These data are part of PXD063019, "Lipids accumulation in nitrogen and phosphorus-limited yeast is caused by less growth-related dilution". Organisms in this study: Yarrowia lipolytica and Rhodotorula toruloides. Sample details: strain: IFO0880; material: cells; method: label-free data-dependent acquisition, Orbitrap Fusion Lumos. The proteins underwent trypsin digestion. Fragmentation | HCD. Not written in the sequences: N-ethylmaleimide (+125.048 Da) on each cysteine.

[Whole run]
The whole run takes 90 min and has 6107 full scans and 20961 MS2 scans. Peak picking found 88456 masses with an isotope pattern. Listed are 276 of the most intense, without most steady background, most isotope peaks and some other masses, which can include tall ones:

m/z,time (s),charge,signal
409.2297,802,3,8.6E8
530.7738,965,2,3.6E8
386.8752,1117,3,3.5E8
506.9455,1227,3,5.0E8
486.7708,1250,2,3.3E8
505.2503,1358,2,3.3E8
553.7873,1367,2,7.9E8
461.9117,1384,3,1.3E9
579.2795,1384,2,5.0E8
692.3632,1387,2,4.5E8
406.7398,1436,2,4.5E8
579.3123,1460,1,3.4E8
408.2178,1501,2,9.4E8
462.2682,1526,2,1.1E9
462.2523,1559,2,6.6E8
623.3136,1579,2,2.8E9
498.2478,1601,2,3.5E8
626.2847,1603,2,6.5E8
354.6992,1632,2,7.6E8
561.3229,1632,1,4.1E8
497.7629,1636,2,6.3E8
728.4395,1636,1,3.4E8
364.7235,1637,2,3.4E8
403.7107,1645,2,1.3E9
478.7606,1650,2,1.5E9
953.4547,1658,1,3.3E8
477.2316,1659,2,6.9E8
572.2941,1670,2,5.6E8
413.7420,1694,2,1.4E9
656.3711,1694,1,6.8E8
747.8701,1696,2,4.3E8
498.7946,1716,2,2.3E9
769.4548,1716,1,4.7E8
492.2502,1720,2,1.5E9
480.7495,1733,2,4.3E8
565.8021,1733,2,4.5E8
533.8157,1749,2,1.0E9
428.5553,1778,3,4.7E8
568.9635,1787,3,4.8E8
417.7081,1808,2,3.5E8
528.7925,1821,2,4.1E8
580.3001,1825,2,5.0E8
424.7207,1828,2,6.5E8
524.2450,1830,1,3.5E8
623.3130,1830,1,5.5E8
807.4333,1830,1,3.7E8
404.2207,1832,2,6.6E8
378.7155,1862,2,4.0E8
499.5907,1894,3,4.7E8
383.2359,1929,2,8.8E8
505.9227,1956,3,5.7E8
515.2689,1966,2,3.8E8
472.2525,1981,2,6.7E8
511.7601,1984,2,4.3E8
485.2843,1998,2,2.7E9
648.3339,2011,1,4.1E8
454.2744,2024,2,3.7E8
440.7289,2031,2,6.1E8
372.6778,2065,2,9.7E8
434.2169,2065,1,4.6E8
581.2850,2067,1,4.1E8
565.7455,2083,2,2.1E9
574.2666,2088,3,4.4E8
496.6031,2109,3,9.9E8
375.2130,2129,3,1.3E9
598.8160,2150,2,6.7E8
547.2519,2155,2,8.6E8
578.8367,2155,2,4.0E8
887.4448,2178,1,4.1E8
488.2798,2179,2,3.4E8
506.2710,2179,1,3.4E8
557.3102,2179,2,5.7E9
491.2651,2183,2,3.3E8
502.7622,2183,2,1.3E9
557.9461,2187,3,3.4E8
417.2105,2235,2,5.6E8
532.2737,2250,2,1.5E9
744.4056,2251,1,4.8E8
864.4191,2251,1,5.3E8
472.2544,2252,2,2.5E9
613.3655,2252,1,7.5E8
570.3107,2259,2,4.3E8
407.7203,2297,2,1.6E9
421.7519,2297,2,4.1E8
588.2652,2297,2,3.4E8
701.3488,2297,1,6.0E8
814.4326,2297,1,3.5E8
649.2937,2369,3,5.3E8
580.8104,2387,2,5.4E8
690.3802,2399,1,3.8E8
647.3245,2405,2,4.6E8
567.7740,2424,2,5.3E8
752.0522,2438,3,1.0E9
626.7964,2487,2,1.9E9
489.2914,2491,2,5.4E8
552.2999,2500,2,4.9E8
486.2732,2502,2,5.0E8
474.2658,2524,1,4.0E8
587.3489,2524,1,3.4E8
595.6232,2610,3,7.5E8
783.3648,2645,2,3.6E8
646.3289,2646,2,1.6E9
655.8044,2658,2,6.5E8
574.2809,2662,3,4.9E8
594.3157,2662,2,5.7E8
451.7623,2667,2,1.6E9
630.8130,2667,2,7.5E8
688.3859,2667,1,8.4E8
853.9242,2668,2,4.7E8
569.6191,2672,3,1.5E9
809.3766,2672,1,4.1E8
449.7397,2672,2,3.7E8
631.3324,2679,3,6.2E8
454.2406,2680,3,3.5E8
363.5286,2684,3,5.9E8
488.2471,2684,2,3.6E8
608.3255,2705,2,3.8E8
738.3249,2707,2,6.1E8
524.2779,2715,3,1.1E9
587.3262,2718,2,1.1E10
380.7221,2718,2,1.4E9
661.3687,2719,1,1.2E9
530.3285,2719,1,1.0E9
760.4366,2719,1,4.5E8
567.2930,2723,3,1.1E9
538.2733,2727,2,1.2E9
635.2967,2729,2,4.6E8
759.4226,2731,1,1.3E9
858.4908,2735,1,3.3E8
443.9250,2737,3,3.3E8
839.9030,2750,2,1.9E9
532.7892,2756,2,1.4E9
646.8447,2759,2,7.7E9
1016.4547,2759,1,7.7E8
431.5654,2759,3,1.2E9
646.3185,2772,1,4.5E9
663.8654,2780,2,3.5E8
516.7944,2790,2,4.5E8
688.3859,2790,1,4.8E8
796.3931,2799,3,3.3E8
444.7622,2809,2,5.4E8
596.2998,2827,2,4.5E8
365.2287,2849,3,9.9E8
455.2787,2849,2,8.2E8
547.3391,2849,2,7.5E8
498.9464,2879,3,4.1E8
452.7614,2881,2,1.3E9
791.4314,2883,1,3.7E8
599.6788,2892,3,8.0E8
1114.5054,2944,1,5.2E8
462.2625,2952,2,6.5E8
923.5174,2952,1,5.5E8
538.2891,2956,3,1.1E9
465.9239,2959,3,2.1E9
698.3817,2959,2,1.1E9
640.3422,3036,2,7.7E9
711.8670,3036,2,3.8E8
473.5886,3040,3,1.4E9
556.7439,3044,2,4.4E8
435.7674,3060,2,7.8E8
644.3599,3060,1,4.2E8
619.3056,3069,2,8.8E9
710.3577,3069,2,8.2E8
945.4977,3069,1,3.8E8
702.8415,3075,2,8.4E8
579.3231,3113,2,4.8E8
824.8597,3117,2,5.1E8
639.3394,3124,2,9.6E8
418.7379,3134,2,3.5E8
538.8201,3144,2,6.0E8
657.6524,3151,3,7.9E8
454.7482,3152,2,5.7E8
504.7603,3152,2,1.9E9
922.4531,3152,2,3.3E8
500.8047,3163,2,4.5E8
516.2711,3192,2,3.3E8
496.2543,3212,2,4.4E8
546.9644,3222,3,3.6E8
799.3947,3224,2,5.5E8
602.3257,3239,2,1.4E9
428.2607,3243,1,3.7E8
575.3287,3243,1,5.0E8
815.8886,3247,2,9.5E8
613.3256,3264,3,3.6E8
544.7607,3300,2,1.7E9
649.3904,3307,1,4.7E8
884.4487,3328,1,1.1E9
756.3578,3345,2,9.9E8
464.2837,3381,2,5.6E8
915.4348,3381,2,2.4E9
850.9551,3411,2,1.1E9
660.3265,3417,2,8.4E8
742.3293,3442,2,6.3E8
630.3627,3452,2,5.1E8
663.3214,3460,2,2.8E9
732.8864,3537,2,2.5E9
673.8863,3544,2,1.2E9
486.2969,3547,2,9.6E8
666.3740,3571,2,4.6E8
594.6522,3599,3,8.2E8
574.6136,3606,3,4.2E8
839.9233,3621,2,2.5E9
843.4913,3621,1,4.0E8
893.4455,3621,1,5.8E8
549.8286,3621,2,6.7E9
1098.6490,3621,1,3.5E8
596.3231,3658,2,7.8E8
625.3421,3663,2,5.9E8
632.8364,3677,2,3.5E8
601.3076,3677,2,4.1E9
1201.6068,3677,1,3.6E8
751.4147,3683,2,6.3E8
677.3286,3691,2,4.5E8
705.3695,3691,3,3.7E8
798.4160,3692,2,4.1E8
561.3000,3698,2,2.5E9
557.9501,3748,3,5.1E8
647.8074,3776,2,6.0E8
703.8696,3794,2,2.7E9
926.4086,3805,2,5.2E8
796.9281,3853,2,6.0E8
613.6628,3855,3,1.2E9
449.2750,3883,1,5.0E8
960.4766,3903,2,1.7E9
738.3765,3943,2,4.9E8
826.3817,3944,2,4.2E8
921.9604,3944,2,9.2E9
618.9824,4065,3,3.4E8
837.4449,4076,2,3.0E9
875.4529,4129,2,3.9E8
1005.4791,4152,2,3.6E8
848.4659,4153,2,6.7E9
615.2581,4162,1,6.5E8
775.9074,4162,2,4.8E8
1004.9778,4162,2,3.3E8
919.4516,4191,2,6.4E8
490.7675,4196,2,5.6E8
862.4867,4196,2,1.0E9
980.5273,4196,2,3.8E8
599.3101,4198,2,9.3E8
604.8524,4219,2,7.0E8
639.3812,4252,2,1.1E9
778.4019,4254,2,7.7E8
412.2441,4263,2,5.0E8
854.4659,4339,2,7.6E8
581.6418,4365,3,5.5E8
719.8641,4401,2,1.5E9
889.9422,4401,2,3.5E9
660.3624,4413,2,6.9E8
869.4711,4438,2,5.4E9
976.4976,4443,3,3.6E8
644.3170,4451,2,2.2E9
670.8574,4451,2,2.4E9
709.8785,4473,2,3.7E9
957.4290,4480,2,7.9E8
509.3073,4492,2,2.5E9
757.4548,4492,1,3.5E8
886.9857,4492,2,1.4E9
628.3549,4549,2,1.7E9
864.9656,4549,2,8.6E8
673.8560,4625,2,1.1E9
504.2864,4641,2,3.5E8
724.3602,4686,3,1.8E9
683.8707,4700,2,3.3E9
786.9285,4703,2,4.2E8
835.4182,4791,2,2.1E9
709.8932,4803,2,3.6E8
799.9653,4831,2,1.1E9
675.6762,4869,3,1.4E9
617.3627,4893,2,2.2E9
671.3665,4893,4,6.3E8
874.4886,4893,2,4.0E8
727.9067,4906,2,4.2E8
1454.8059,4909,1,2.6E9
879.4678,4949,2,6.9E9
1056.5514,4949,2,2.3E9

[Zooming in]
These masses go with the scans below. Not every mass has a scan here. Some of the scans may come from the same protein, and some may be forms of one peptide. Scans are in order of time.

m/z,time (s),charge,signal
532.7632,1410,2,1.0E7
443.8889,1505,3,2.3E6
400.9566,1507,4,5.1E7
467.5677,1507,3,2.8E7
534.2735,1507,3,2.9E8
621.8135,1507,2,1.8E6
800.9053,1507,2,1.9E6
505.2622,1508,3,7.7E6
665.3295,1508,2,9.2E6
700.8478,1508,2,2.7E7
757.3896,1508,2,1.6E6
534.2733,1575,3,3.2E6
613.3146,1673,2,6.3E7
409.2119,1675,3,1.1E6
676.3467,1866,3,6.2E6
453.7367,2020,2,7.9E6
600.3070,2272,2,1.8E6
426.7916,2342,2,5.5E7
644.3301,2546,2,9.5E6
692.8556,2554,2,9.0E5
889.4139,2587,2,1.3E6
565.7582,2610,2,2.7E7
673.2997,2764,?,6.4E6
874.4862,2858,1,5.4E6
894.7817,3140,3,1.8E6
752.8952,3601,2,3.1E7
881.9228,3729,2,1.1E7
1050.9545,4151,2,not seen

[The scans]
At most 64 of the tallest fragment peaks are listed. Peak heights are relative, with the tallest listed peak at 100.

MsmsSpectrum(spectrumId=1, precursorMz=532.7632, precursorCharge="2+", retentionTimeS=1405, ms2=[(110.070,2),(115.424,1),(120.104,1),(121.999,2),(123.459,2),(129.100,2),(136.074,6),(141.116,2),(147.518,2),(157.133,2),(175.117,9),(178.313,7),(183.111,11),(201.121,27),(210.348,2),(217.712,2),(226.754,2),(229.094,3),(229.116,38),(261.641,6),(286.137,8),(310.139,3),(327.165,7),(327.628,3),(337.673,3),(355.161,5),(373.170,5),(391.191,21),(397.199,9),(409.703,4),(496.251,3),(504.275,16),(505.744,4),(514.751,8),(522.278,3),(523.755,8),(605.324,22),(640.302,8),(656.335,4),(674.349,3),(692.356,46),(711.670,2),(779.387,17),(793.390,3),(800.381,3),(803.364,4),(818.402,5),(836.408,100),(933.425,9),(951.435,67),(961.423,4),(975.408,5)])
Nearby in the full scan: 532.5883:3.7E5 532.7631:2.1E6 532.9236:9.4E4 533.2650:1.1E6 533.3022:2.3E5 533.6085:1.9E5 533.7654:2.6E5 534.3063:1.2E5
Proposed peptide: LDGSSTISER, probability 0.99
Source protein: Chromatin-remodeling ATPase INO80 (FGENESH: predicted gene_5.318, A0A0K3CEC2)
Marked peaks: 175.117 is y1 | 391.191 is y3 | 504.275 is y4 | 605.324 is y5 | 692.356 is y6 | 779.387 is y7 | 836.408 is y8 | 951.435 is y9 | 229.116 is b2 | 286.137 is b3 | 373.170 is b4 | 337.673 is y6-H2O 2+ | 818.402 is y8-H2O | 409.703 is y8-H2O 2+ | 933.425 is y9-H2O | 355.161 is b4-H2O | 201.121 is a2 | 523.755 is prec-H2O 2+
Probably co-isolated: RVHEVGDYGSTGYR/3 at m/z 532.59, with 496.251 is y4 | 522.278 is b4 | 640.302 is y6 | 793.390 is b7 | 803.364 is y7 | 975.408 is y9

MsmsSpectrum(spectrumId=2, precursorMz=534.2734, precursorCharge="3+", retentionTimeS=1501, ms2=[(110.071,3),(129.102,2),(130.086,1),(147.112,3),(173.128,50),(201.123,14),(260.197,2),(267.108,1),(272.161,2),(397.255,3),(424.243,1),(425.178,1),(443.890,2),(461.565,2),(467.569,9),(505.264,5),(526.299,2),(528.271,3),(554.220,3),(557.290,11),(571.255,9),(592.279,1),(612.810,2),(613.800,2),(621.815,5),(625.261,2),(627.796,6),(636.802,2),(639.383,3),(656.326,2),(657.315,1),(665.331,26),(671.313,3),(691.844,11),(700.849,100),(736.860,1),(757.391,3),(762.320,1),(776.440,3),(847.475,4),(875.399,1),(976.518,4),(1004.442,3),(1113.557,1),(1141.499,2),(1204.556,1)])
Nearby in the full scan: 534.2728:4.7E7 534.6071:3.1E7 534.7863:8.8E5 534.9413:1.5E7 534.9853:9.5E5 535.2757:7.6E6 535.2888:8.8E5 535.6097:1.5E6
Proposed peptide: SLASEHEAHLEHIK, probability 0.99
Source protein: RHTO0S11e05974g1_1 (RHTO0S_11e05974g, A0A061B931)
Marked peaks: 147.112 is y1 | 260.197 is y2 | 397.255 is y3 | 526.299 is y4 | 639.383 is y5 | 776.440 is y6 | 847.475 is y7 | 424.243 is y7 2+ | 976.518 is y8 | 557.290 is y9 2+ | 621.815 is y10 2+ | 665.331 is y11 2+ | 443.890 is y11 3+ | 700.849 is y12 2+ | 467.569 is y12 3+ | 757.391 is y13 2+ | 505.264 is y13 3+ | 201.123 is b2 | 272.161 is b3 | 1204.556 is b11 | 671.313 is b12 2+ | 129.102 is y1-H2O | 130.086 is y1-NH3 | 612.810 is y10-H2O 2+ | 656.326 is y11-H2O 2+ | 691.844 is y12-H2O 2+ | 173.128 is a2 | 528.271 is prec-H2O 3+ | 267.108 is int. EH | 425.178 is int. ASEH | 110.071 is Imm-H

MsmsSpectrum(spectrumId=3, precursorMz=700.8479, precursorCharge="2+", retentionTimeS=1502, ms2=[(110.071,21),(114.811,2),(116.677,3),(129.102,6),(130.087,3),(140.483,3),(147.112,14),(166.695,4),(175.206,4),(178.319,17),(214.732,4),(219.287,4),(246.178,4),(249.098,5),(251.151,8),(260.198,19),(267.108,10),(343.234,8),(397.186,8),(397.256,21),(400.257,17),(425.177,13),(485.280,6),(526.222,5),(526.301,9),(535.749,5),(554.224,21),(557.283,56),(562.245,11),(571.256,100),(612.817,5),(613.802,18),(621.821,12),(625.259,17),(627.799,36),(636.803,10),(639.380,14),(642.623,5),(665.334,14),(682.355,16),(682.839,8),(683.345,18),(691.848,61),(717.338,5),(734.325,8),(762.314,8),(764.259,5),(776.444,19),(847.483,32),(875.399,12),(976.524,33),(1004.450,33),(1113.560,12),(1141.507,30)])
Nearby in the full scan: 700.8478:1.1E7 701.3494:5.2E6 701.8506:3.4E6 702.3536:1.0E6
Against scan 2, the neutral mass is about 200.12 Da lighter. The two peak together, so the shorter may have broken off the longer in the ion source. Shared peaks include scan 2's y3, y4, y5, y6, y7, y8, y10 2+ and y11 2+. Moved by the same mass, divided by the ion's charge: that scan's b11 to 1004.450 (b9 here), b12 2+ to 571.256 (b10 2+ here).
Proposed peptide: ASEHEAHLEHIK, probability 0.99
Source protein: RHTO0S11e05974g1_1 (RHTO0S_11e05974g, A0A061B931)
Marked peaks: 147.112 is y1 | 260.198 is y2 | 397.256 is y3 | 526.301 is y4 | 639.380 is y5 | 776.444 is y6 | 847.483 is y7 | 976.524 is y8 | 621.821 is y10 2+ | 665.334 is y11 2+ | 425.177 is b4 | 554.224 is b5 | 625.259 is b6 | 762.314 is b7 | 875.399 is b8 | 1004.450 is b9 | 1141.507 is b10 | 571.256 is b10 2+ | 627.799 is b11 2+ | 129.102 is y1-H2O | 130.087 is y1-NH3 | 612.817 is y10-H2O 2+ | 562.245 is b10-H2O 2+ | 397.186 is a4 | 734.325 is a7 | 691.848 is prec-H2O 2+ | 249.098 is int. EH-H2O | 251.151 is int. HL | 267.108 is int. EH | 110.071 is Imm-H

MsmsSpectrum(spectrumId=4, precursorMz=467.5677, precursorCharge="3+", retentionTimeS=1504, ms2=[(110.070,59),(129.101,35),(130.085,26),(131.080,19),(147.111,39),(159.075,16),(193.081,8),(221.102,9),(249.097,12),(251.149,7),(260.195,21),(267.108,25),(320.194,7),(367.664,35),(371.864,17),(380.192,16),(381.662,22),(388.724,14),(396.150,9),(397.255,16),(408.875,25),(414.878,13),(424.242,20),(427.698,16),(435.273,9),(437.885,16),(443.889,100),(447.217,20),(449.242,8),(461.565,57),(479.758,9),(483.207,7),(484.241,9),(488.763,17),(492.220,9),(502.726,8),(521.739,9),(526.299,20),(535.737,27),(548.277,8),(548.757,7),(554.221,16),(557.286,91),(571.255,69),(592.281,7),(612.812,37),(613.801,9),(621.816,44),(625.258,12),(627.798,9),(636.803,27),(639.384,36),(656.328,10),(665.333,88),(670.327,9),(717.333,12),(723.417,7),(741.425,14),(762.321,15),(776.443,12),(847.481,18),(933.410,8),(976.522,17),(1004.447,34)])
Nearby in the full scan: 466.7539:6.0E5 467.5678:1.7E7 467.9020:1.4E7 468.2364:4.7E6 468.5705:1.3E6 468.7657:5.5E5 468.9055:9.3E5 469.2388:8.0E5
Same neutral mass as scan 3, at another charge and at about the same time. Shared peaks include scan 3's y3, y4, y5, y6, y7, y8, y10 2+ and y11 2+.
Proposed peptide: ASEHEAHLEHIK, probability 0.99
Source protein: RHTO0S11e05974g1_1 (RHTO0S_11e05974g, A0A061B931)
Marked peaks: 147.111 is y1 | 260.195 is y2 | 397.255 is y3 | 526.299 is y4 | 639.384 is y5 | 320.194 is y5 2+ | 776.443 is y6 | 388.724 is y6 2+ | 847.481 is y7 | 424.242 is y7 2+ | 976.522 is y8 | 488.763 is y8 2+ | 557.286 is y9 2+ | 371.864 is y9 3+ | 621.816 is y10 2+ | 414.878 is y10 3+ | 665.333 is y11 2+ | 443.889 is y11 3+ | 159.075 is b2 | 554.221 is b5 | 625.258 is b6 | 762.321 is b7 | 381.662 is b7 2+ | 1004.447 is b9 | 502.726 is b9 2+ | 571.255 is b10 2+ | 627.798 is b11 2+ | 129.101 is y1-H2O | 130.085 is y1-NH3 | 479.758 is y8-H2O 2+ | 612.812 is y10-H2O 2+ | 656.328 is y11-H2O 2+ | 131.080 is a2 | 461.565 is prec-H2O 3+ | 249.097 is int. EH-H2O | 251.149 is int. HL | 267.108 is int. EH | 380.192 is int. HLE | 396.150 is int. EHE | 110.070 is Imm-H

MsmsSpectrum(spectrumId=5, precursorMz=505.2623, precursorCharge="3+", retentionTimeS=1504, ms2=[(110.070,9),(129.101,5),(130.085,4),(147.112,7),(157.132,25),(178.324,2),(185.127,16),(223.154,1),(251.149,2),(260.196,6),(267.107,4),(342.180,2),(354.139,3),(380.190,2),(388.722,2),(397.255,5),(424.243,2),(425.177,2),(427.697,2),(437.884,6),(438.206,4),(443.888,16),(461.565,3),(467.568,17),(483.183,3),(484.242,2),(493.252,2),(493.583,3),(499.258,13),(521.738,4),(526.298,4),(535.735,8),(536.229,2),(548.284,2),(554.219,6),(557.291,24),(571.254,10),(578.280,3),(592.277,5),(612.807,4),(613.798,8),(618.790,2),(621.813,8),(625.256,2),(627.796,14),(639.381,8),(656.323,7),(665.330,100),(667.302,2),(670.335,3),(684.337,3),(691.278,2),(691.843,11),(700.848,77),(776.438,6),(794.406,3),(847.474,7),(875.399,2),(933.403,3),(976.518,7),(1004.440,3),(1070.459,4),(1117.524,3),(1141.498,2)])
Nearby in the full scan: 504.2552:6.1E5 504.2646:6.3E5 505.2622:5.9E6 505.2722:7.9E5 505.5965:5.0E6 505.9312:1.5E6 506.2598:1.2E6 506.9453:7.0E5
Compared with scan 2, this peptide measures about 87.03 Da lighter. The two peak together, so the shorter may have broken off the longer in the ion source. Shared peaks include scan 2's y7 2+, y8, y9 2+, y10 2+, y11 2+, y11 3+, y12 2+ and y12 3+. Shifted by that mass, divided by the ion's charge: that scan's b3 to 185.127 (b2 here), b11 to 1117.524 (b10 here), b12 2+ to 627.796 (b11 2+ here).
Proposed peptide: LASEHEAHLEHIK, probability 0.99
Source protein: RHTO0S11e05974g1_1 (RHTO0S_11e05974g, A0A061B931)
Marked peaks: 147.112 is y1 | 260.196 is y2 | 397.255 is y3 | 526.298 is y4 | 639.381 is y5 | 776.438 is y6 | 388.722 is y6 2+ | 847.474 is y7 | 424.243 is y7 2+ | 976.518 is y8 | 557.291 is y9 2+ | 621.813 is y10 2+ | 665.330 is y11 2+ | 443.888 is y11 3+ | 700.848 is y12 2+ | 467.568 is y12 3+ | 185.127 is b2 | 667.302 is b6 | 875.399 is b8 | 438.206 is b8 2+ | 1117.524 is b10 | 627.796 is b11 2+ | 684.337 is b12 2+ | 129.101 is y1-H2O | 130.085 is y1-NH3 | 548.284 is y9-H2O 2+ | 612.807 is y10-H2O 2+ | 656.323 is y11-H2O 2+ | 691.843 is y12-H2O 2+ | 618.790 is b11-H2O 2+ | 157.132 is a2 | 499.258 is prec-H2O 3+ | 223.154 is int. HL-CO | 251.149 is int. HL | 267.107 is int. EH | 354.139 is int. SEH | 380.190 is int. HLE | 425.177 is int. ASEH | 483.183 is int. SEHE | 110.070 is Imm-H

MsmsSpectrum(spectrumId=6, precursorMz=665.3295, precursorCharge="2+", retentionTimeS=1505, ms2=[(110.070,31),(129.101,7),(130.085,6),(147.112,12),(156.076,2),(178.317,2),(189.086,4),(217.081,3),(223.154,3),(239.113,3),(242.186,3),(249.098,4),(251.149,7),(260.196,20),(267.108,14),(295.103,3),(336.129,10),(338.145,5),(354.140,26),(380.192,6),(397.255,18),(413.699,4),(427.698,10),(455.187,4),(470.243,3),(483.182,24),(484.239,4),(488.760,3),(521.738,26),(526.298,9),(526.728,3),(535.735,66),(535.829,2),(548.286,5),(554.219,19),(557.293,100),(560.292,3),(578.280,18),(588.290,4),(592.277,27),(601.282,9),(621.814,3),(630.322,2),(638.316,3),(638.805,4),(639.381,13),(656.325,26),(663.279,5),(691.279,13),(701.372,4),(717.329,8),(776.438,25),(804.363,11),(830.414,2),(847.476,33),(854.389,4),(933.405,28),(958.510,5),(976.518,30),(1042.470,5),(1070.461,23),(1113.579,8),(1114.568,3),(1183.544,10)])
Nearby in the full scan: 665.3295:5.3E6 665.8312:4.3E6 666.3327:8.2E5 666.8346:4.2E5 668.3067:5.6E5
Against scan 3, this peptide measures about 71.04 Da lighter. The two peak together, so the shorter may have broken off the longer in the ion source. Shared peaks include scan 3's y2, y3, y4, y5, y6, y7, y8 and y10 2+. Moved by the same mass: that scan's b4 to 354.140 (b3 here), b5 to 483.182 (b4 here), b6 to 554.219 (b5 here), b7 to 691.279 (b6 here), b8 to 804.363 (b7 here).
Proposed peptide: SEHEAHLEHIK, probability 0.99
Source protein: RHTO0S11e05974g1_1 (RHTO0S_11e05974g, A0A061B931)
Marked peaks: 147.112 is y1 | 260.196 is y2 | 397.255 is y3 | 526.298 is y4 | 639.381 is y5 | 776.438 is y6 | 847.476 is y7 | 976.518 is y8 | 488.760 is y8 2+ | 1113.579 is y9 | 557.293 is y9 2+ | 621.814 is y10 2+ | 217.081 is b2 | 354.140 is b3 | 483.182 is b4 | 554.219 is b5 | 691.279 is b6 | 804.363 is b7 | 933.405 is b8 | 1070.461 is b9 | 535.735 is b9 2+ | 1183.544 is b10 | 592.277 is b10 2+ | 129.101 is y1-H2O | 130.085 is y1-NH3 | 242.186 is y2-H2O | 958.510 is y8-H2O | 548.286 is y9-H2O 2+ | 336.129 is b3-H2O | 526.728 is b9-H2O 2+ | 189.086 is a2 | 455.187 is a4 | 663.279 is a6 | 1042.470 is a9 | 656.325 is prec-H2O 2+ | 223.154 is int. HL-CO | 239.113 is int. EH-CO | 249.098 is int. EH-H2O | 251.149 is int. HL | 267.108 is int. EH | 338.145 is int. HEA | 380.192 is int. HLE | 110.070 is Imm-H

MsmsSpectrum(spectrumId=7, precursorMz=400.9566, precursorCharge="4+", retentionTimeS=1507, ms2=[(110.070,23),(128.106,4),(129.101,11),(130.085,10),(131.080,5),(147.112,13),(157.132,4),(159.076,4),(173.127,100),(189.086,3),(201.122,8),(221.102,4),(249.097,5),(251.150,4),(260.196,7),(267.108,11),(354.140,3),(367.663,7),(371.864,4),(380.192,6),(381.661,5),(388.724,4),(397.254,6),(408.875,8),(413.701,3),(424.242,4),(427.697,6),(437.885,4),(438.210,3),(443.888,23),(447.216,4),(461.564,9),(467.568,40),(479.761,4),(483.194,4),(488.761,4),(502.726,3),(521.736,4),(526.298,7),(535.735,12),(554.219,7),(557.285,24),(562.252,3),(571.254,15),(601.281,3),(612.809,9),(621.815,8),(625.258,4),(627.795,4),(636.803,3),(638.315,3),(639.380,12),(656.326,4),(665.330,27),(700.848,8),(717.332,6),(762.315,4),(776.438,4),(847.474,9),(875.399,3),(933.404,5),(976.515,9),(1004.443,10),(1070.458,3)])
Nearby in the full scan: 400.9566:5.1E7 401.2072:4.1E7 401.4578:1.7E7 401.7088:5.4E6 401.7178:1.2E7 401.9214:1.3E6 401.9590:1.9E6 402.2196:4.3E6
Same neutral mass as scan 2, in a different charge state and at about the same time. Recurring here: scan 2's y7 2+, y8, y9 2+, y10 2+, y11 2+, y11 3+, y12 2+ and y12 3+.
Proposed peptide: SLASEHEAHLEHIK, probability 0.99
Source protein: RHTO0S11e05974g1_1 (RHTO0S_11e05974g, A0A061B931)
Marked peaks: 147.112 is y1 | 260.196 is y2 | 397.254 is y3 | 526.298 is y4 | 639.380 is y5 | 776.438 is y6 | 388.724 is y6 2+ | 847.474 is y7 | 424.242 is y7 2+ | 976.515 is y8 | 488.761 is y8 2+ | 557.285 is y9 2+ | 371.864 is y9 3+ | 621.815 is y10 2+ | 665.330 is y11 2+ | 443.888 is y11 3+ | 700.848 is y12 2+ | 467.568 is y12 3+ | 201.122 is b2 | 129.101 is y1-H2O | 130.085 is y1-NH3 | 479.761 is y8-H2O 2+ | 612.809 is y10-H2O 2+ | 656.326 is y11-H2O 2+ | 173.127 is a2 | 131.080 is int. AS-CO | 159.076 is int. AS | 249.097 is int. EH-H2O | 251.150 is int. HL | 267.108 is int. EH | 354.140 is int. SEH | 380.192 is int. HLE | 110.070 is Imm-H

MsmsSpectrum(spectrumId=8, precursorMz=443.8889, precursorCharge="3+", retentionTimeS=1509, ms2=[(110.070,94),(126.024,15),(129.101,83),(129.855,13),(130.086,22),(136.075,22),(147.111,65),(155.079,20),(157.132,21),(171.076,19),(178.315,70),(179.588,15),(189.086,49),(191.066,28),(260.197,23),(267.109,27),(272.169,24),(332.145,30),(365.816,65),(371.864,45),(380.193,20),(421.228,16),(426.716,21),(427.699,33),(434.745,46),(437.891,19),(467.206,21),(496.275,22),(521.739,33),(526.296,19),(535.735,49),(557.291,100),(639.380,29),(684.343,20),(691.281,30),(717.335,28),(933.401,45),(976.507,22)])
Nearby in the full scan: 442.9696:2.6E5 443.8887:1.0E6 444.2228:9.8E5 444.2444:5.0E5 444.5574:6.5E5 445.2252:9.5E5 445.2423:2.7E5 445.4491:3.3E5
Same neutral mass as scan 6, at another charge and at about the same time. Shared peaks include that scan's b8, b9 2+, y1, y2, y4, y5, y8 and y9 2+.
Proposed peptide: SEHEAHLEHIK, probability 0.99
Source protein: RHTO0S11e05974g1_1 (RHTO0S_11e05974g, A0A061B931)
Marked peaks: 147.111 is y1 | 260.197 is y2 | 526.296 is y4 | 639.380 is y5 | 976.507 is y8 | 557.291 is y9 2+ | 371.864 is y9 3+ | 691.281 is b6 | 933.401 is b8 | 467.206 is b8 2+ | 535.735 is b9 2+ | 129.101 is y1-H2O | 130.086 is y1-NH3 | 189.086 is a2 | 267.109 is int. EH | 380.193 is int. HLE | 110.070 is Imm-H

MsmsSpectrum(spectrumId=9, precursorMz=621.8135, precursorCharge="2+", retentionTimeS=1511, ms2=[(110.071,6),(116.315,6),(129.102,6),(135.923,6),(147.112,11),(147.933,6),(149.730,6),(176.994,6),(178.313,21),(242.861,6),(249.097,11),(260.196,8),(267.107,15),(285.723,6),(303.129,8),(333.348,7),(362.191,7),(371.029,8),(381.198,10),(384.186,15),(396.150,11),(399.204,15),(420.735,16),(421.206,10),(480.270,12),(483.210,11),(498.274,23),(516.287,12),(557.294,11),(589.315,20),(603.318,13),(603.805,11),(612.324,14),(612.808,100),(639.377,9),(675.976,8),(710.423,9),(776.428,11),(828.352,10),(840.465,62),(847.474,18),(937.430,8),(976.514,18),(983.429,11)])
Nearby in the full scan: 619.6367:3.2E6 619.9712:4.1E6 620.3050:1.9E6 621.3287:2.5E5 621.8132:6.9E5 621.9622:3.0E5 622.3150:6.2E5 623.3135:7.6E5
Against scan 6, this peptide measures about 87.03 Da lighter. The two peak together, so the shorter may have broken off the longer in the ion source. Shared peaks include that scan's y1, y2, y5, y6, y7, y8 and y9 2+. Moved by the same mass: that scan's b3 to 267.107 (b2 here), b4 to 396.150 (b3 here), b9 to 983.429 (b8 here).
Proposed peptide: EHEAHLEHIK, probability 0.99
Source protein: RHTO0S11e05974g1_1 (RHTO0S_11e05974g, A0A061B931)
Marked peaks: 147.112 is y1 | 260.196 is y2 | 639.377 is y5 | 776.428 is y6 | 847.474 is y7 | 976.514 is y8 | 557.294 is y9 2+ | 267.107 is b2 | 396.150 is b3 | 983.429 is b8 | 129.102 is y1-H2O | 249.097 is b2-H2O | 828.352 is b7-H2O | 483.210 is b8-H2O 2+ | 612.808 is prec-H2O 2+ | 110.071 is Imm-H

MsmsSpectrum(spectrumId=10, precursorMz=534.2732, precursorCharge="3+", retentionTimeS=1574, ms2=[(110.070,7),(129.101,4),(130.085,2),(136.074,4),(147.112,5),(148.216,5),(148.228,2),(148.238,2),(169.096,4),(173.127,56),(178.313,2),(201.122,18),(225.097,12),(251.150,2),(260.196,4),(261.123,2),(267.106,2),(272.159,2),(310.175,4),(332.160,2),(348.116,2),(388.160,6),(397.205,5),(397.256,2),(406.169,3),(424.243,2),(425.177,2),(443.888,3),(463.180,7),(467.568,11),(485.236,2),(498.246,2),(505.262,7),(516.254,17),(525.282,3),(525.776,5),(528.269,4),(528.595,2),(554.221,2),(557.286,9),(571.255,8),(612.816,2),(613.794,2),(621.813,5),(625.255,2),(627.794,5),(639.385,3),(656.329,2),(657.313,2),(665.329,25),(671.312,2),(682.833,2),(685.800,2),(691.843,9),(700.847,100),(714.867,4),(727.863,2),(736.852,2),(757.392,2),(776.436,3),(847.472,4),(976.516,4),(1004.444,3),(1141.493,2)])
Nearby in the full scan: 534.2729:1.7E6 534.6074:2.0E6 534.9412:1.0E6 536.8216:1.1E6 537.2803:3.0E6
Same neutral mass as scan 7, at another charge. The peaks in common include that scan's y7 2+, y8, y9 2+, y10 2+, y11 2+, y11 3+, y12 2+ and y12 3+.
Proposed peptide: SLASEHEAHLEHIK, probability 0.99
Source protein: RHTO0S11e05974g1_1 (RHTO0S_11e05974g, A0A061B931)
Marked peaks: 147.112 is y1 | 260.196 is y2 | 397.256 is y3 | 639.385 is y5 | 776.436 is y6 | 847.472 is y7 | 424.243 is y7 2+ | 976.516 is y8 | 557.286 is y9 2+ | 621.813 is y10 2+ | 665.329 is y11 2+ | 443.888 is y11 3+ | 700.847 is y12 2+ | 467.568 is y12 3+ | 757.392 is y13 2+ | 505.262 is y13 3+ | 201.122 is b2 | 272.159 is b3 | 671.312 is b12 2+ | 727.863 is b13 2+ | 129.101 is y1-H2O | 130.085 is y1-NH3 | 612.816 is y10-H2O 2+ | 656.329 is y11-H2O 2+ | 691.843 is y12-H2O 2+ | 173.127 is a2 | 528.269 is prec-H2O 3+ | 528.595 is prec-NH3 3+ | 251.150 is int. HL | 267.106 is int. EH | 425.177 is int. ASEH | 110.070 is Imm-H

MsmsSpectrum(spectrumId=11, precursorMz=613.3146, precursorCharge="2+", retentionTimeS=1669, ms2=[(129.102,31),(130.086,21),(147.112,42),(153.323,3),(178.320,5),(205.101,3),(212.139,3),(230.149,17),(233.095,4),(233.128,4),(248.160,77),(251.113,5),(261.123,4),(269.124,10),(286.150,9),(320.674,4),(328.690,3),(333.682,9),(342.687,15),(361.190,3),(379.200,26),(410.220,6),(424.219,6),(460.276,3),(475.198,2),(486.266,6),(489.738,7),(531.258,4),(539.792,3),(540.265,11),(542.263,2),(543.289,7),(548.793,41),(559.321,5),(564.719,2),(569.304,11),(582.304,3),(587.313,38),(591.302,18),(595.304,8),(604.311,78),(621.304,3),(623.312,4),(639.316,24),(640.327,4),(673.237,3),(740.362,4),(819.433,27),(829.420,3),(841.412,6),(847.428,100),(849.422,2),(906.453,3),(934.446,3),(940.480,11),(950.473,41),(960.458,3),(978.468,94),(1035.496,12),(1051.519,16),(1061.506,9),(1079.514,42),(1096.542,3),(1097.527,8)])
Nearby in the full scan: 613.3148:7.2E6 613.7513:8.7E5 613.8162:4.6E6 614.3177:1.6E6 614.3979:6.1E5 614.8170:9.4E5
Proposed peptide: ERVTTPYMTK, probability 0.99
Source protein: RNA polymerase, subunit omega/K/RPB6 (AAT19DRAFT_8421, A0A2T0AH67)
Marked peaks: 147.112 is y1 | 248.160 is y2 | 379.200 is y3 | 542.263 is y4 | 639.316 is y5 | 740.362 is y6 | 841.412 is y7 | 940.480 is y8 | 548.793 is y9 2+ | 286.150 is b2 | 486.266 is b4 | 587.313 is b5 | 342.687 is b6 2+ | 847.428 is b7 | 424.219 is b7 2+ | 978.468 is b8 | 489.738 is b8 2+ | 1079.514 is b9 | 540.265 is b9 2+ | 129.102 is y1-H2O | 130.086 is y1-NH3 | 230.149 is y2-H2O | 361.190 is y3-H2O | 621.304 is y5-H2O | 539.792 is y9-H2O 2+ | 269.124 is b2-NH3 | 569.304 is b5-H2O | 333.682 is b6-H2O 2+ | 829.420 is b7-H2O | 960.458 is b8-H2O | 1061.506 is b9-H2O | 531.258 is b9-H2O 2+ | 559.321 is a5 | 819.433 is a7 | 950.473 is a8 | 1051.519 is a9 | 604.311 is prec-H2O 2+ | 205.101 is int. MT-CO | 233.095 is int. MT | 233.128 is int. PY-CO | 261.123 is int. PY

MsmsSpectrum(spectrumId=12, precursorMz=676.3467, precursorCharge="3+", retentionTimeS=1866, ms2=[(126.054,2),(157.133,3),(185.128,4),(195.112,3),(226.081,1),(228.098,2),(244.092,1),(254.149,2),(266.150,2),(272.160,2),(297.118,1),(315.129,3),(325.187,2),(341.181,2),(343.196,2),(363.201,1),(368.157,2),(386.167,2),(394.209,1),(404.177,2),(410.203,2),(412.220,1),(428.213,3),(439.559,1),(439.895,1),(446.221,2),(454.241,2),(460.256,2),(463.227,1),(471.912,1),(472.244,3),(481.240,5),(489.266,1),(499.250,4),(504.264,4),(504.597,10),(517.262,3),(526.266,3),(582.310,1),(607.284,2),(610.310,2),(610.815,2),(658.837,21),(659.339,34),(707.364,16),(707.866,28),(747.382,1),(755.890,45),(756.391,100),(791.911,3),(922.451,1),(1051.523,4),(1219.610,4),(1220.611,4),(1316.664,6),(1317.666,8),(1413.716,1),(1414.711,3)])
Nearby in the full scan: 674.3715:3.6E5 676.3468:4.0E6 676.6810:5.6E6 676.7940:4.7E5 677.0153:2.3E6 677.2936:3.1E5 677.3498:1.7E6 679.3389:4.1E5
Proposed peptide: LASSSAPPPPAPTAAEQHAAR, probability 0.99
Source protein: Presequence translocated-associated motor subunit PAM17 (RHTO0S_15e01068g, A0A061BCN4)
Marked peaks: 582.310 is y5 | 1051.523 is y10 | 526.266 is y10 2+ | 1219.610 is y12 | 610.310 is y12 2+ | 658.837 is y13 2+ | 1413.716 is y14 | 707.364 is y14 2+ | 755.890 is y15 2+ | 185.128 is b2 | 272.160 is b3 | 446.221 is b5 | 517.262 is b6 | 747.382 is y15-NH3 2+ | 254.149 is b3-H2O | 341.181 is b4-H2O | 428.213 is b5-H2O | 499.250 is b6-H2O | 157.133 is a2 | 489.266 is a6 | 266.150 is int. APP | 363.201 is int. APPP | 460.256 is int. PPPPA | 610.815 is y12 2+ M+1 | 659.339 is y13 2+ M+1 | 1220.611 is y12 M+1

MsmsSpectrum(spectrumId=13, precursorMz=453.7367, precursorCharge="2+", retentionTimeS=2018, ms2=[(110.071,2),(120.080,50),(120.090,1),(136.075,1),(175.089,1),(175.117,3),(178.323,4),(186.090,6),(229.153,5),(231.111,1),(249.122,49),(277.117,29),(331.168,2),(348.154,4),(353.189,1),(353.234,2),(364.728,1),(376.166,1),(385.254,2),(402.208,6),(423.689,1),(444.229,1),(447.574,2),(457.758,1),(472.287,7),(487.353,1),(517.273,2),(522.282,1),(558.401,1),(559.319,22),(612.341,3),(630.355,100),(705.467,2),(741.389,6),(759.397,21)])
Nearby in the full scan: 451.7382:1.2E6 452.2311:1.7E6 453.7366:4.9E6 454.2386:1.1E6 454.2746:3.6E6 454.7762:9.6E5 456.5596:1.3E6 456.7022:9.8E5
Proposed peptide: FEASSRPL, probability 0.99
Source protein: Signal recognition particle subunit SRP68 (Rt10032_c11g4476, A0A511KJC6)
Marked peaks: 229.153 is y2 | 385.254 is y3 | 472.287 is y4 | 559.319 is y5 | 630.355 is y6 | 759.397 is y7 | 277.117 is b2 | 348.154 is b3 | 612.341 is y6-H2O | 741.389 is y7-H2O | 249.122 is a2 | 402.208 is int. ASSR | 120.080 is Imm-F

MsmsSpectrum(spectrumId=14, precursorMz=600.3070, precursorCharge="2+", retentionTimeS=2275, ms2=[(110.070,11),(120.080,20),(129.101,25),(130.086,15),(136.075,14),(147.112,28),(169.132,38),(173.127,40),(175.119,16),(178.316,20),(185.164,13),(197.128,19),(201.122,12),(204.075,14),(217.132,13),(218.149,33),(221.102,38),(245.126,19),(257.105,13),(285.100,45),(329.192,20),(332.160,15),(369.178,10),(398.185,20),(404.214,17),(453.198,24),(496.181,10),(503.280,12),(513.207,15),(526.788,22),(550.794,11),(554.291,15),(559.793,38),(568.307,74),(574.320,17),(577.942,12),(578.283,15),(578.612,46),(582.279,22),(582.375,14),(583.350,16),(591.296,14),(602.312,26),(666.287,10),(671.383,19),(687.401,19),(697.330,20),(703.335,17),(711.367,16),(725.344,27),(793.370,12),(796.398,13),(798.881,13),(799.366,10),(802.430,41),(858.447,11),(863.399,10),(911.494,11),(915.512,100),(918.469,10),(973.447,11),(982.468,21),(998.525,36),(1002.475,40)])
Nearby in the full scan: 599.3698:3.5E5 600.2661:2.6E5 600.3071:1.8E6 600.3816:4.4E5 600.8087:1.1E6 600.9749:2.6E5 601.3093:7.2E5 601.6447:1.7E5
Proposed peptide: M(ox)HLDIAVGEAK, probability 0.99
Source protein: BY PROTMAP: gi|342319914|gb|EGU11859.1| Membrane protein [Rhodotorula glutinis ATCC 204091] (FGENESH: predicted gene_2.211, A0A0K3CDC5)
Marked peaks: 147.112 is y1 | 218.149 is y2 | 404.214 is y4 | 503.280 is y5 | 574.320 is y6 | 687.401 is y7 | 802.430 is y8 | 915.512 is y9 | 526.788 is y10 2+ | 285.100 is b2 | 398.185 is b3 | 513.207 is b4 | 697.330 is b6 | 796.398 is b7 | 982.468 is b9 | 129.101 is y1-H2O | 130.086 is y1-NH3 | 201.122 is y2-NH3 | 221.102 is b2-CH4SO | 918.469 is b9-CH4SO | 257.105 is a2 | 568.307 is prec-CH4SO 2+ | 591.296 is prec-H2O 2+ | 110.070 is Imm-H

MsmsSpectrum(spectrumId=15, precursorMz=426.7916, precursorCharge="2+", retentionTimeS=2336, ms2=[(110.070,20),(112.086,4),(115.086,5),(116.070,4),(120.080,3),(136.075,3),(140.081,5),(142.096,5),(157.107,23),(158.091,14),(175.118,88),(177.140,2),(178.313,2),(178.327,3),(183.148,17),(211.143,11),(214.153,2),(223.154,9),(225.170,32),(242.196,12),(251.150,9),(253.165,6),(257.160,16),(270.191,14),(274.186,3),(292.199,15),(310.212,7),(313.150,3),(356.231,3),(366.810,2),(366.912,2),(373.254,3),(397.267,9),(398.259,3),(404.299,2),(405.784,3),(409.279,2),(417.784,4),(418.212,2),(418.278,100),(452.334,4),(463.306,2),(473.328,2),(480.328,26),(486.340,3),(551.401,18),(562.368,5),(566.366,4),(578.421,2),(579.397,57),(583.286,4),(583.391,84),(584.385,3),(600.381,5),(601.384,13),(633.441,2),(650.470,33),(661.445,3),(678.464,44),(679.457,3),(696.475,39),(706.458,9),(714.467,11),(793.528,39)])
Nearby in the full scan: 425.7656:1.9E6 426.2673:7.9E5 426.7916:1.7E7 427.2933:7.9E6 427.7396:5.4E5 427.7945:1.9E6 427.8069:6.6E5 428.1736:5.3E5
Proposed peptide: RIPLVVR, probability 0.99
Source protein: RNA polymerase, subunit omega/K/RPB6 (AAT19DRAFT_8421, A0A2T0AH67)
Marked peaks: 175.118 is y1 | 274.186 is y2 | 373.254 is y3 | 486.340 is y4 | 583.391 is y5 | 292.199 is y5 2+ | 696.475 is y6 | 270.191 is b2 | 480.328 is b4 | 579.397 is b5 | 678.464 is b6 | 157.107 is y1-H2O | 158.091 is y1-NH3 | 257.160 is y2-NH3 | 356.231 is y3-NH3 | 566.366 is y5-NH3 | 679.457 is y6-NH3 | 253.165 is b2-NH3 | 463.306 is b4-NH3 | 562.368 is b5-NH3 | 661.445 is b6-NH3 | 242.196 is a2 | 452.334 is a4 | 551.401 is a5 | 650.470 is a6 | 417.784 is prec-H2O 2+ | 418.278 is prec-NH3 2+ | 183.148 is int. IP-CO | 211.143 is int. IP | 310.212 is int. PLV | 409.279 is int. PLVV | 112.086 is Imm-R-NH3

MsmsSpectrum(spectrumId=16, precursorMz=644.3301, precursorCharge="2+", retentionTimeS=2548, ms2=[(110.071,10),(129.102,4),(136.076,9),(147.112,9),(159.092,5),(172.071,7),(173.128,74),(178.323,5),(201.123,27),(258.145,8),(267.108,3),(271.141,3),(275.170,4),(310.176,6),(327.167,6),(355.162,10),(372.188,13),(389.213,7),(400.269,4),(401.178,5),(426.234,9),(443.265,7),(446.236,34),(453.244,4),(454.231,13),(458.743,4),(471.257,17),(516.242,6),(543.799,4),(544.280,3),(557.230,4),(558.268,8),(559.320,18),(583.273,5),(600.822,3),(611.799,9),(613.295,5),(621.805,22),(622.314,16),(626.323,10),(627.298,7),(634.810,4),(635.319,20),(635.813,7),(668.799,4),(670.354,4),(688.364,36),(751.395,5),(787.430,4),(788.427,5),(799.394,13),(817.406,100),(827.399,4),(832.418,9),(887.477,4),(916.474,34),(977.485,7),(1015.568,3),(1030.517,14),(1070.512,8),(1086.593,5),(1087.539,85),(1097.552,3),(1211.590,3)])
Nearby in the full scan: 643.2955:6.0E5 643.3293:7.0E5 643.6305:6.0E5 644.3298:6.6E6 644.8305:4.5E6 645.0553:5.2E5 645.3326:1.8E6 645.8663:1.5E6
Proposed peptide: SLGNVEELGGGGAK, probability 0.99
Source protein: FYVE zinc finger-domain containing protein (AAT19DRAFT_15448, A0A2T0A781)
Marked peaks: 147.112 is y1 | 275.170 is y3 | 389.213 is y5 | 446.236 is y6 | 559.320 is y7 | 688.364 is y8 | 817.406 is y9 | 916.474 is y10 | 458.743 is y10 2+ | 1030.517 is y11 | 1087.539 is y12 | 201.123 is b2 | 258.145 is b3 | 372.188 is b4 | 471.257 is b5 | 1070.512 is b12 | 129.102 is y1-H2O | 670.354 is y8-H2O | 799.394 is y9-H2O | 355.162 is b4-NH3 | 453.244 is b5-H2O | 454.231 is b5-NH3 | 583.273 is b6-NH3 | 173.128 is a2 | 443.265 is a5 | 635.319 is prec-H2O 2+ | 635.813 is prec-NH3 2+ | 172.071 is int. GN | 271.141 is int. GNV

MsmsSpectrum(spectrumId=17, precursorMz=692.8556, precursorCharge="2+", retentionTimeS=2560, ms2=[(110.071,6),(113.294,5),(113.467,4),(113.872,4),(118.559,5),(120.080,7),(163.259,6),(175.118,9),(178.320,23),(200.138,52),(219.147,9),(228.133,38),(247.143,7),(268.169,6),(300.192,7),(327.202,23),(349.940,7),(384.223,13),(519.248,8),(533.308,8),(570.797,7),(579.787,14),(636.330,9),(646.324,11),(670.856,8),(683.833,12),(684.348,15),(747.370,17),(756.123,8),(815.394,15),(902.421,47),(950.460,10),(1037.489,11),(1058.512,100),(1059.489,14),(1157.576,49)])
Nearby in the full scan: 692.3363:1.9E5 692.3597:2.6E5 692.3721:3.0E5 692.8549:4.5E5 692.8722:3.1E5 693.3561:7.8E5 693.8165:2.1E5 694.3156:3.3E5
Proposed peptide: NLVGVTHTTDEAK, probability 0.85 / something else, probability 0.15
Source protein: quinol--cytochrome-c reductase (YALI1_A17570g, A0A1D8N578, Yarrowia lipolytica)
Marked peaks: 902.421 is y8 | 1058.512 is y10 | 1157.576 is y11 | 228.133 is b2 | 327.202 is b3 | 384.223 is b4 | 200.138 is a2 | 684.348 is prec-NH3 2+ | 110.071 is Imm-H

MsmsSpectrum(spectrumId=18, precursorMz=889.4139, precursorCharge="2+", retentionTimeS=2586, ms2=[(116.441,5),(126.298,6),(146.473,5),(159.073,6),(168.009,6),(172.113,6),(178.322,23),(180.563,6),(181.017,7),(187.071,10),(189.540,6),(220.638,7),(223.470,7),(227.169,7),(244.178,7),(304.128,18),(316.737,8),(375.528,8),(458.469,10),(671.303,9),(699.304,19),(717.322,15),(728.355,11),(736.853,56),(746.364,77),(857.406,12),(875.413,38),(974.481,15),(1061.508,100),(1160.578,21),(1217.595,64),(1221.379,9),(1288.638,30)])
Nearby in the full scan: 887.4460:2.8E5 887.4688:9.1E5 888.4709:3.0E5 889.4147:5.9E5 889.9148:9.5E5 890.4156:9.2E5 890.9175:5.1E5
Proposed peptide: unidentified

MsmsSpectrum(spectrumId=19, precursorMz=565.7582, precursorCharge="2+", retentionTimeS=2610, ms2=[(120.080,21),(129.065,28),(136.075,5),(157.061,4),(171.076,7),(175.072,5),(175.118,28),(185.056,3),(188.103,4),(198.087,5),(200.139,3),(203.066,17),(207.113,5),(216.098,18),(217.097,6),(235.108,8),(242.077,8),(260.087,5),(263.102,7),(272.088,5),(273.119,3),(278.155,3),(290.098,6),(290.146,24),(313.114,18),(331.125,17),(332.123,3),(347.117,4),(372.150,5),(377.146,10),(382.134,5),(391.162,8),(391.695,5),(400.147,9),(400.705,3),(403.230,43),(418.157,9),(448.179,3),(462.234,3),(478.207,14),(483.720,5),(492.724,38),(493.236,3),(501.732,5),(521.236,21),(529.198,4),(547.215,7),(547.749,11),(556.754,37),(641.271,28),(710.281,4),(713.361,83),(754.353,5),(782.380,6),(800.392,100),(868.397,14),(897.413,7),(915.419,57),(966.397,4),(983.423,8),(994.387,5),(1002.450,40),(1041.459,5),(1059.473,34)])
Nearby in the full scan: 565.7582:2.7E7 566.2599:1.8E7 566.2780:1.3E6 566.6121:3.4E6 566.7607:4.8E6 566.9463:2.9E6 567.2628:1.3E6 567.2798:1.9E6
Proposed peptide: AGSDSFYLDR, probability 0.99
Source protein: Chromatin-remodeling ATPase INO80 (FGENESH: predicted gene_5.318, A0A0K3CEC2)
Marked peaks: 175.118 is y1 | 290.146 is y2 | 403.230 is y3 | 713.361 is y5 | 800.392 is y6 | 915.419 is y7 | 1002.450 is y8 | 501.732 is y8 2+ | 1059.473 is y9 | 129.065 is b2 | 216.098 is b3 | 331.125 is b4 | 418.157 is b5 | 273.119 is y2-NH3 | 782.380 is y6-H2O | 391.695 is y6-H2O 2+ | 897.413 is y7-H2O | 492.724 is y8-H2O 2+ | 1041.459 is y9-H2O | 521.236 is y9-H2O 2+ | 198.087 is b3-H2O | 313.114 is b4-H2O | 400.147 is b5-H2O | 547.215 is b6-H2O | 710.281 is b7-H2O | 188.103 is a3 | 556.754 is prec-H2O 2+ | 175.072 is int. SD-CO | 185.056 is int. SD-H2O | 203.066 is int. SD | 207.113 is int. SF-CO | 217.097 is int. SF-H2O | 235.108 is int. SF | 242.077 is int. GSD-H2O | 260.087 is int. GSD | 272.088 is int. SDS-H2O | 290.098 is int. SDS | 347.117 is int. GSDS | 120.080 is Imm-F | 136.075 is Imm-Y

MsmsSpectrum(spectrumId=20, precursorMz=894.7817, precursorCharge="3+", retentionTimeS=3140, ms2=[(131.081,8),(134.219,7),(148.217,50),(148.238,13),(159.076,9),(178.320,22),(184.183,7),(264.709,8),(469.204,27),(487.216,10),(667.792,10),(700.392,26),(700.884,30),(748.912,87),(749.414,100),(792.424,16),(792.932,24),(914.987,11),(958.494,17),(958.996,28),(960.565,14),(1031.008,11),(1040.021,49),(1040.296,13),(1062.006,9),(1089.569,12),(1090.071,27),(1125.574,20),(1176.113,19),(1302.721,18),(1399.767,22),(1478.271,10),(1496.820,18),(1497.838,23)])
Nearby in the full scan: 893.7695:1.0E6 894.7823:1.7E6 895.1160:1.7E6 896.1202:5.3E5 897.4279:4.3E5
Proposed peptide: SASSTAVYSSSASPPPSASPVFLSNRK, probability 0.90
Source protein: BY PROTMAP: gi|472585475|gb|EMS23029.1| adiponectin receptor protein [Rhodosporidium toruloides NP11] gi|647399411|emb|CDR44156.1| RHTO0S09e00672g1_1 [Rhodosporidium toruloides] (FGENESH: predicted gene_11.310, A0A0K3CLY4)
Marked peaks: 960.565 is y8 | 1302.721 is y12 | 1399.767 is y13 | 700.392 is y13 2+ | 1496.820 is y14 | 748.912 is y14 2+ | 792.424 is y15 2+ | 914.987 is y18 2+ | 958.494 is y19 2+ | 1040.021 is y20 2+ | 1089.569 is y21 2+ | 159.076 is b2 | 1031.008 is y20-H2O 2+ | 487.216 is b6-H2O | 131.081 is a2 | 749.414 is y14 2+ M+1 | 792.932 is y15 2+ M+1 | 958.996 is y19 2+ M+1 | 1090.071 is y21 2+ M+1

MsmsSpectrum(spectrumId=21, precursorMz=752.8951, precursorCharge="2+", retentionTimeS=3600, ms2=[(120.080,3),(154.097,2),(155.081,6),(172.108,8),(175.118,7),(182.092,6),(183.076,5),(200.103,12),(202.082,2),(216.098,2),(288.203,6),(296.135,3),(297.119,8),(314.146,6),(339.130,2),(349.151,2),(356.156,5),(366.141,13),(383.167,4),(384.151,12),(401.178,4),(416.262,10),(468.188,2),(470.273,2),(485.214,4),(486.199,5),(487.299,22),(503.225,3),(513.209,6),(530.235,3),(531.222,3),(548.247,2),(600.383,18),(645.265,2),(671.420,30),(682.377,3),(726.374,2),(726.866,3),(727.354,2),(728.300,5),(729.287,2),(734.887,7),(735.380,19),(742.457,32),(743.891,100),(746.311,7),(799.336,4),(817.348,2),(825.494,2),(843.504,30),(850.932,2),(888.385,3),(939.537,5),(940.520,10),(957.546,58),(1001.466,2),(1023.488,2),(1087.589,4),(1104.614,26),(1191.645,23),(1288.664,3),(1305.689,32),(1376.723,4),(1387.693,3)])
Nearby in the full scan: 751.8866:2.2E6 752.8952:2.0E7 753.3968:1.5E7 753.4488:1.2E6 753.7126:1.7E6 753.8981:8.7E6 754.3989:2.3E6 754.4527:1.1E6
Proposed peptide: QANSFNTAALAQLR, probability 0.99
Source protein: BY PROTMAP: gi|342319914|gb|EGU11859.1| Membrane protein [Rhodotorula glutinis ATCC 204091] (FGENESH: predicted gene_2.211, A0A0K3CDC5)
Marked peaks: 175.118 is y1 | 288.203 is y2 | 416.262 is y3 | 487.299 is y4 | 600.383 is y5 | 671.420 is y6 | 742.457 is y7 | 843.504 is y8 | 957.546 is y9 | 1104.614 is y10 | 1191.645 is y11 | 1305.689 is y12 | 1376.723 is y13 | 200.103 is b2 | 314.146 is b3 | 401.178 is b4 | 548.247 is b5 | 470.273 is y4-NH3 | 825.494 is y8-H2O | 939.537 is y9-H2O | 940.520 is y9-NH3 | 1087.589 is y10-NH3 | 1288.664 is y12-NH3 | 182.092 is b2-H2O | 183.076 is b2-NH3 | 296.135 is b3-H2O | 297.119 is b3-NH3 | 383.167 is b4-H2O | 384.151 is b4-NH3 | 530.235 is b5-H2O | 531.222 is b5-NH3 | 645.265 is b6-NH3 | 746.311 is b7-NH3 | 817.348 is b8-NH3 | 888.385 is b9-NH3 | 1001.466 is b10-NH3 | 172.108 is a2 | 743.891 is prec-H2O 2+ | 202.082 is int. NS | 216.098 is int. NT | 349.151 is int. NSF | 120.080 is Imm-F

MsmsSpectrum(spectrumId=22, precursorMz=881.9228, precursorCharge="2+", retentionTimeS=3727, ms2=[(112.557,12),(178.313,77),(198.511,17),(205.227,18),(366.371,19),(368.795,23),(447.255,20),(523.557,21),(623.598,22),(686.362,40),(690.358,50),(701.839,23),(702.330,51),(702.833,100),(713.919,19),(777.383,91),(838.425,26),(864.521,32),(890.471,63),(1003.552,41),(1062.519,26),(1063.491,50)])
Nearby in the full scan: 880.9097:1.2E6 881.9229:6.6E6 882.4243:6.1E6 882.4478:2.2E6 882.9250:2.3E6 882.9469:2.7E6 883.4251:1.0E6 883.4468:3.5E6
Proposed peptide: unassigned

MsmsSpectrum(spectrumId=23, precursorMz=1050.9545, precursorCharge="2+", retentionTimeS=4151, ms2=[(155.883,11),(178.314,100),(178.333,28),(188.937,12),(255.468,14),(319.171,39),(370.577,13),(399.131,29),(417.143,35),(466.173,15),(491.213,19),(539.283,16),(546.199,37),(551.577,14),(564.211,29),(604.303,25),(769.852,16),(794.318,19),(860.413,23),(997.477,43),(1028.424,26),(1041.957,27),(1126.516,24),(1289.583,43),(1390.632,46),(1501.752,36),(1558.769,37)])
Proposed peptide: CSTFFTYEHQQLGDGSR, probability 0.99
Source protein: FYVE zinc finger-domain containing protein (AAT19DRAFT_15448, A0A2T0A781)
Marked peaks: 319.171 is y3 | 491.213 is y5 | 604.303 is y6 | 860.413 is y8 | 997.477 is y9 | 1126.516 is y10 | 1289.583 is y11 | 1390.632 is y12 | 417.143 is b3 | 564.211 is b4 | 399.131 is b3-H2O | 546.199 is b4-H2O | 794.318 is b6-H2O | 1041.957 is prec-H2O 2+

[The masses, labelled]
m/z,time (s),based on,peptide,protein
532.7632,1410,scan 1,LDGSSTISER,Chromatin-remodeling ATPase INO80 (A0A0K3CEC2)
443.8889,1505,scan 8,SEHEAHLEHIK,RHTO0S11e05974g1_1 (A0A061B931)
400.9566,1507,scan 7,SLASEHEAHLEHIK,RHTO0S11e05974g1_1 (A0A061B931)
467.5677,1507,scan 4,ASEHEAHLEHIK,RHTO0S11e05974g1_1 (A0A061B931)
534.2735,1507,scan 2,SLASEHEAHLEHIK,RHTO0S11e05974g1_1 (A0A061B931)
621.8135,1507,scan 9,EHEAHLEHIK,RHTO0S11e05974g1_1 (A0A061B931)
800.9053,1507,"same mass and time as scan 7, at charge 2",SLASEHEAHLEHIK,RHTO0S11e05974g1_1 (A0A061B931)
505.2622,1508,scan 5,LASEHEAHLEHIK,RHTO0S11e05974g1_1 (A0A061B931)
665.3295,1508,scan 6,SEHEAHLEHIK,RHTO0S11e05974g1_1 (A0A061B931)
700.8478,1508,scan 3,ASEHEAHLEHIK,RHTO0S11e05974g1_1 (A0A061B931)
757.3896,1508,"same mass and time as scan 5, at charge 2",LASEHEAHLEHIK,RHTO0S11e05974g1_1 (A0A061B931)
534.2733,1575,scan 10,SLASEHEAHLEHIK,RHTO0S11e05974g1_1 (A0A061B931)
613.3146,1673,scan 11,ERVTTPYMTK,"RNA polymerase, subunit omega/K/RPB6 (A0A2T0AH67)"
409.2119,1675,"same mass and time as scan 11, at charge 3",ERVTTPYMTK,"RNA polymerase, subunit omega/K/RPB6 (A0A2T0AH67)"
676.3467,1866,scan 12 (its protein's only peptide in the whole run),LASSSAPPPPAPTAAEQHAAR,Presequence translocated-associated motor subunit PAM17 (A0A061BCN4) (rests on one peptide)
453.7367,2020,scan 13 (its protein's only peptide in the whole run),FEASSRPL,Signal recognition particle subunit SRP68 (A0A511KJC6) (rests on one peptide)
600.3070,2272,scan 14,M(ox)HLDIAVGEAK,BY PROTMAP: gi|342319914|gb|EGU11859.1| Membrane protein [Rhodotorula glutinis ATCC 204091] (A0A0K3CDC5)
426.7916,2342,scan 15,RIPLVVR,"RNA polymerase, subunit omega/K/RPB6 (A0A2T0AH67)"
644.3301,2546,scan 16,SLGNVEELGGGGAK,FYVE zinc finger-domain containing protein (A0A2T0A781)
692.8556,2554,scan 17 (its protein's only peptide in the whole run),NLVGVTHTTDEAK,quinol--cytochrome-c reductase (A0A1D8N578) (rests on one peptide)
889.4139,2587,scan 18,unassigned,-
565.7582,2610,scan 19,AGSDSFYLDR,Chromatin-remodeling ATPase INO80 (A0A0K3CEC2)
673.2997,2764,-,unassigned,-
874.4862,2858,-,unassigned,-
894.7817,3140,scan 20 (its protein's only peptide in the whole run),SASSTAVYSSSASPPPSASPVFLSNRK,BY PROTMAP: gi|472585475|gb|EMS23029.1| adiponectin receptor protein [Rhodosporidium toruloides NP11] gi|647399411|emb|CDR44156.1| RHTO0S09e00672g1_1 [Rhodosporidium toruloides] (A0A0K3CLY4) (rests on one peptide)
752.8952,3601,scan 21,QANSFNTAALAQLR,BY PROTMAP: gi|342319914|gb|EGU11859.1| Membrane protein [Rhodotorula glutinis ATCC 204091] (A0A0K3CDC5)
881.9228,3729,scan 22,unassigned,-
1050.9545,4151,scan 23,CSTFFTYEHQQLGDGSR,FYVE zinc finger-domain containing protein (A0A2T0A781)

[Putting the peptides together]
- Scans 1 and 19: 2 peptides of Chromatin-remodeling ATPase INO80 (FGENESH: predicted gene_5.318, A0A0K3CEC2). These scans cover residues 1039-1048 and 1309-1318 of its 1591 residues.
- Scans 2, 3, 4, 5, 6, 7, 8, 9 and 10: 5 peptides of RHTO0S11e05974g1_1 (RHTO0S_11e05974g, A0A061B931). These scans cover residues 71-84 of its 186 residues.
- Scans 11 and 15: 2 peptides of RNA polymerase, subunit omega/K/RPB6 (AAT19DRAFT_8421, A0A2T0AH67). These scans cover residues 104-113 and 155-161 of its 180 residues.
- Scans 14 and 21: 2 peptides of BY PROTMAP: gi|342319914|gb|EGU11859.1| Membrane protein [Rhodotorula glutinis ATCC 204091] (FGENESH: predicted gene_2.211, A0A0K3CDC5). These scans cover residues 120-130 and 611-624 of its 1070 residues.
- Scans 16 and 23: 2 peptides of FYVE zinc finger-domain containing protein (AAT19DRAFT_15448, A0A2T0A781). These scans cover residues 361-377 and 551-564 of its 657 residues.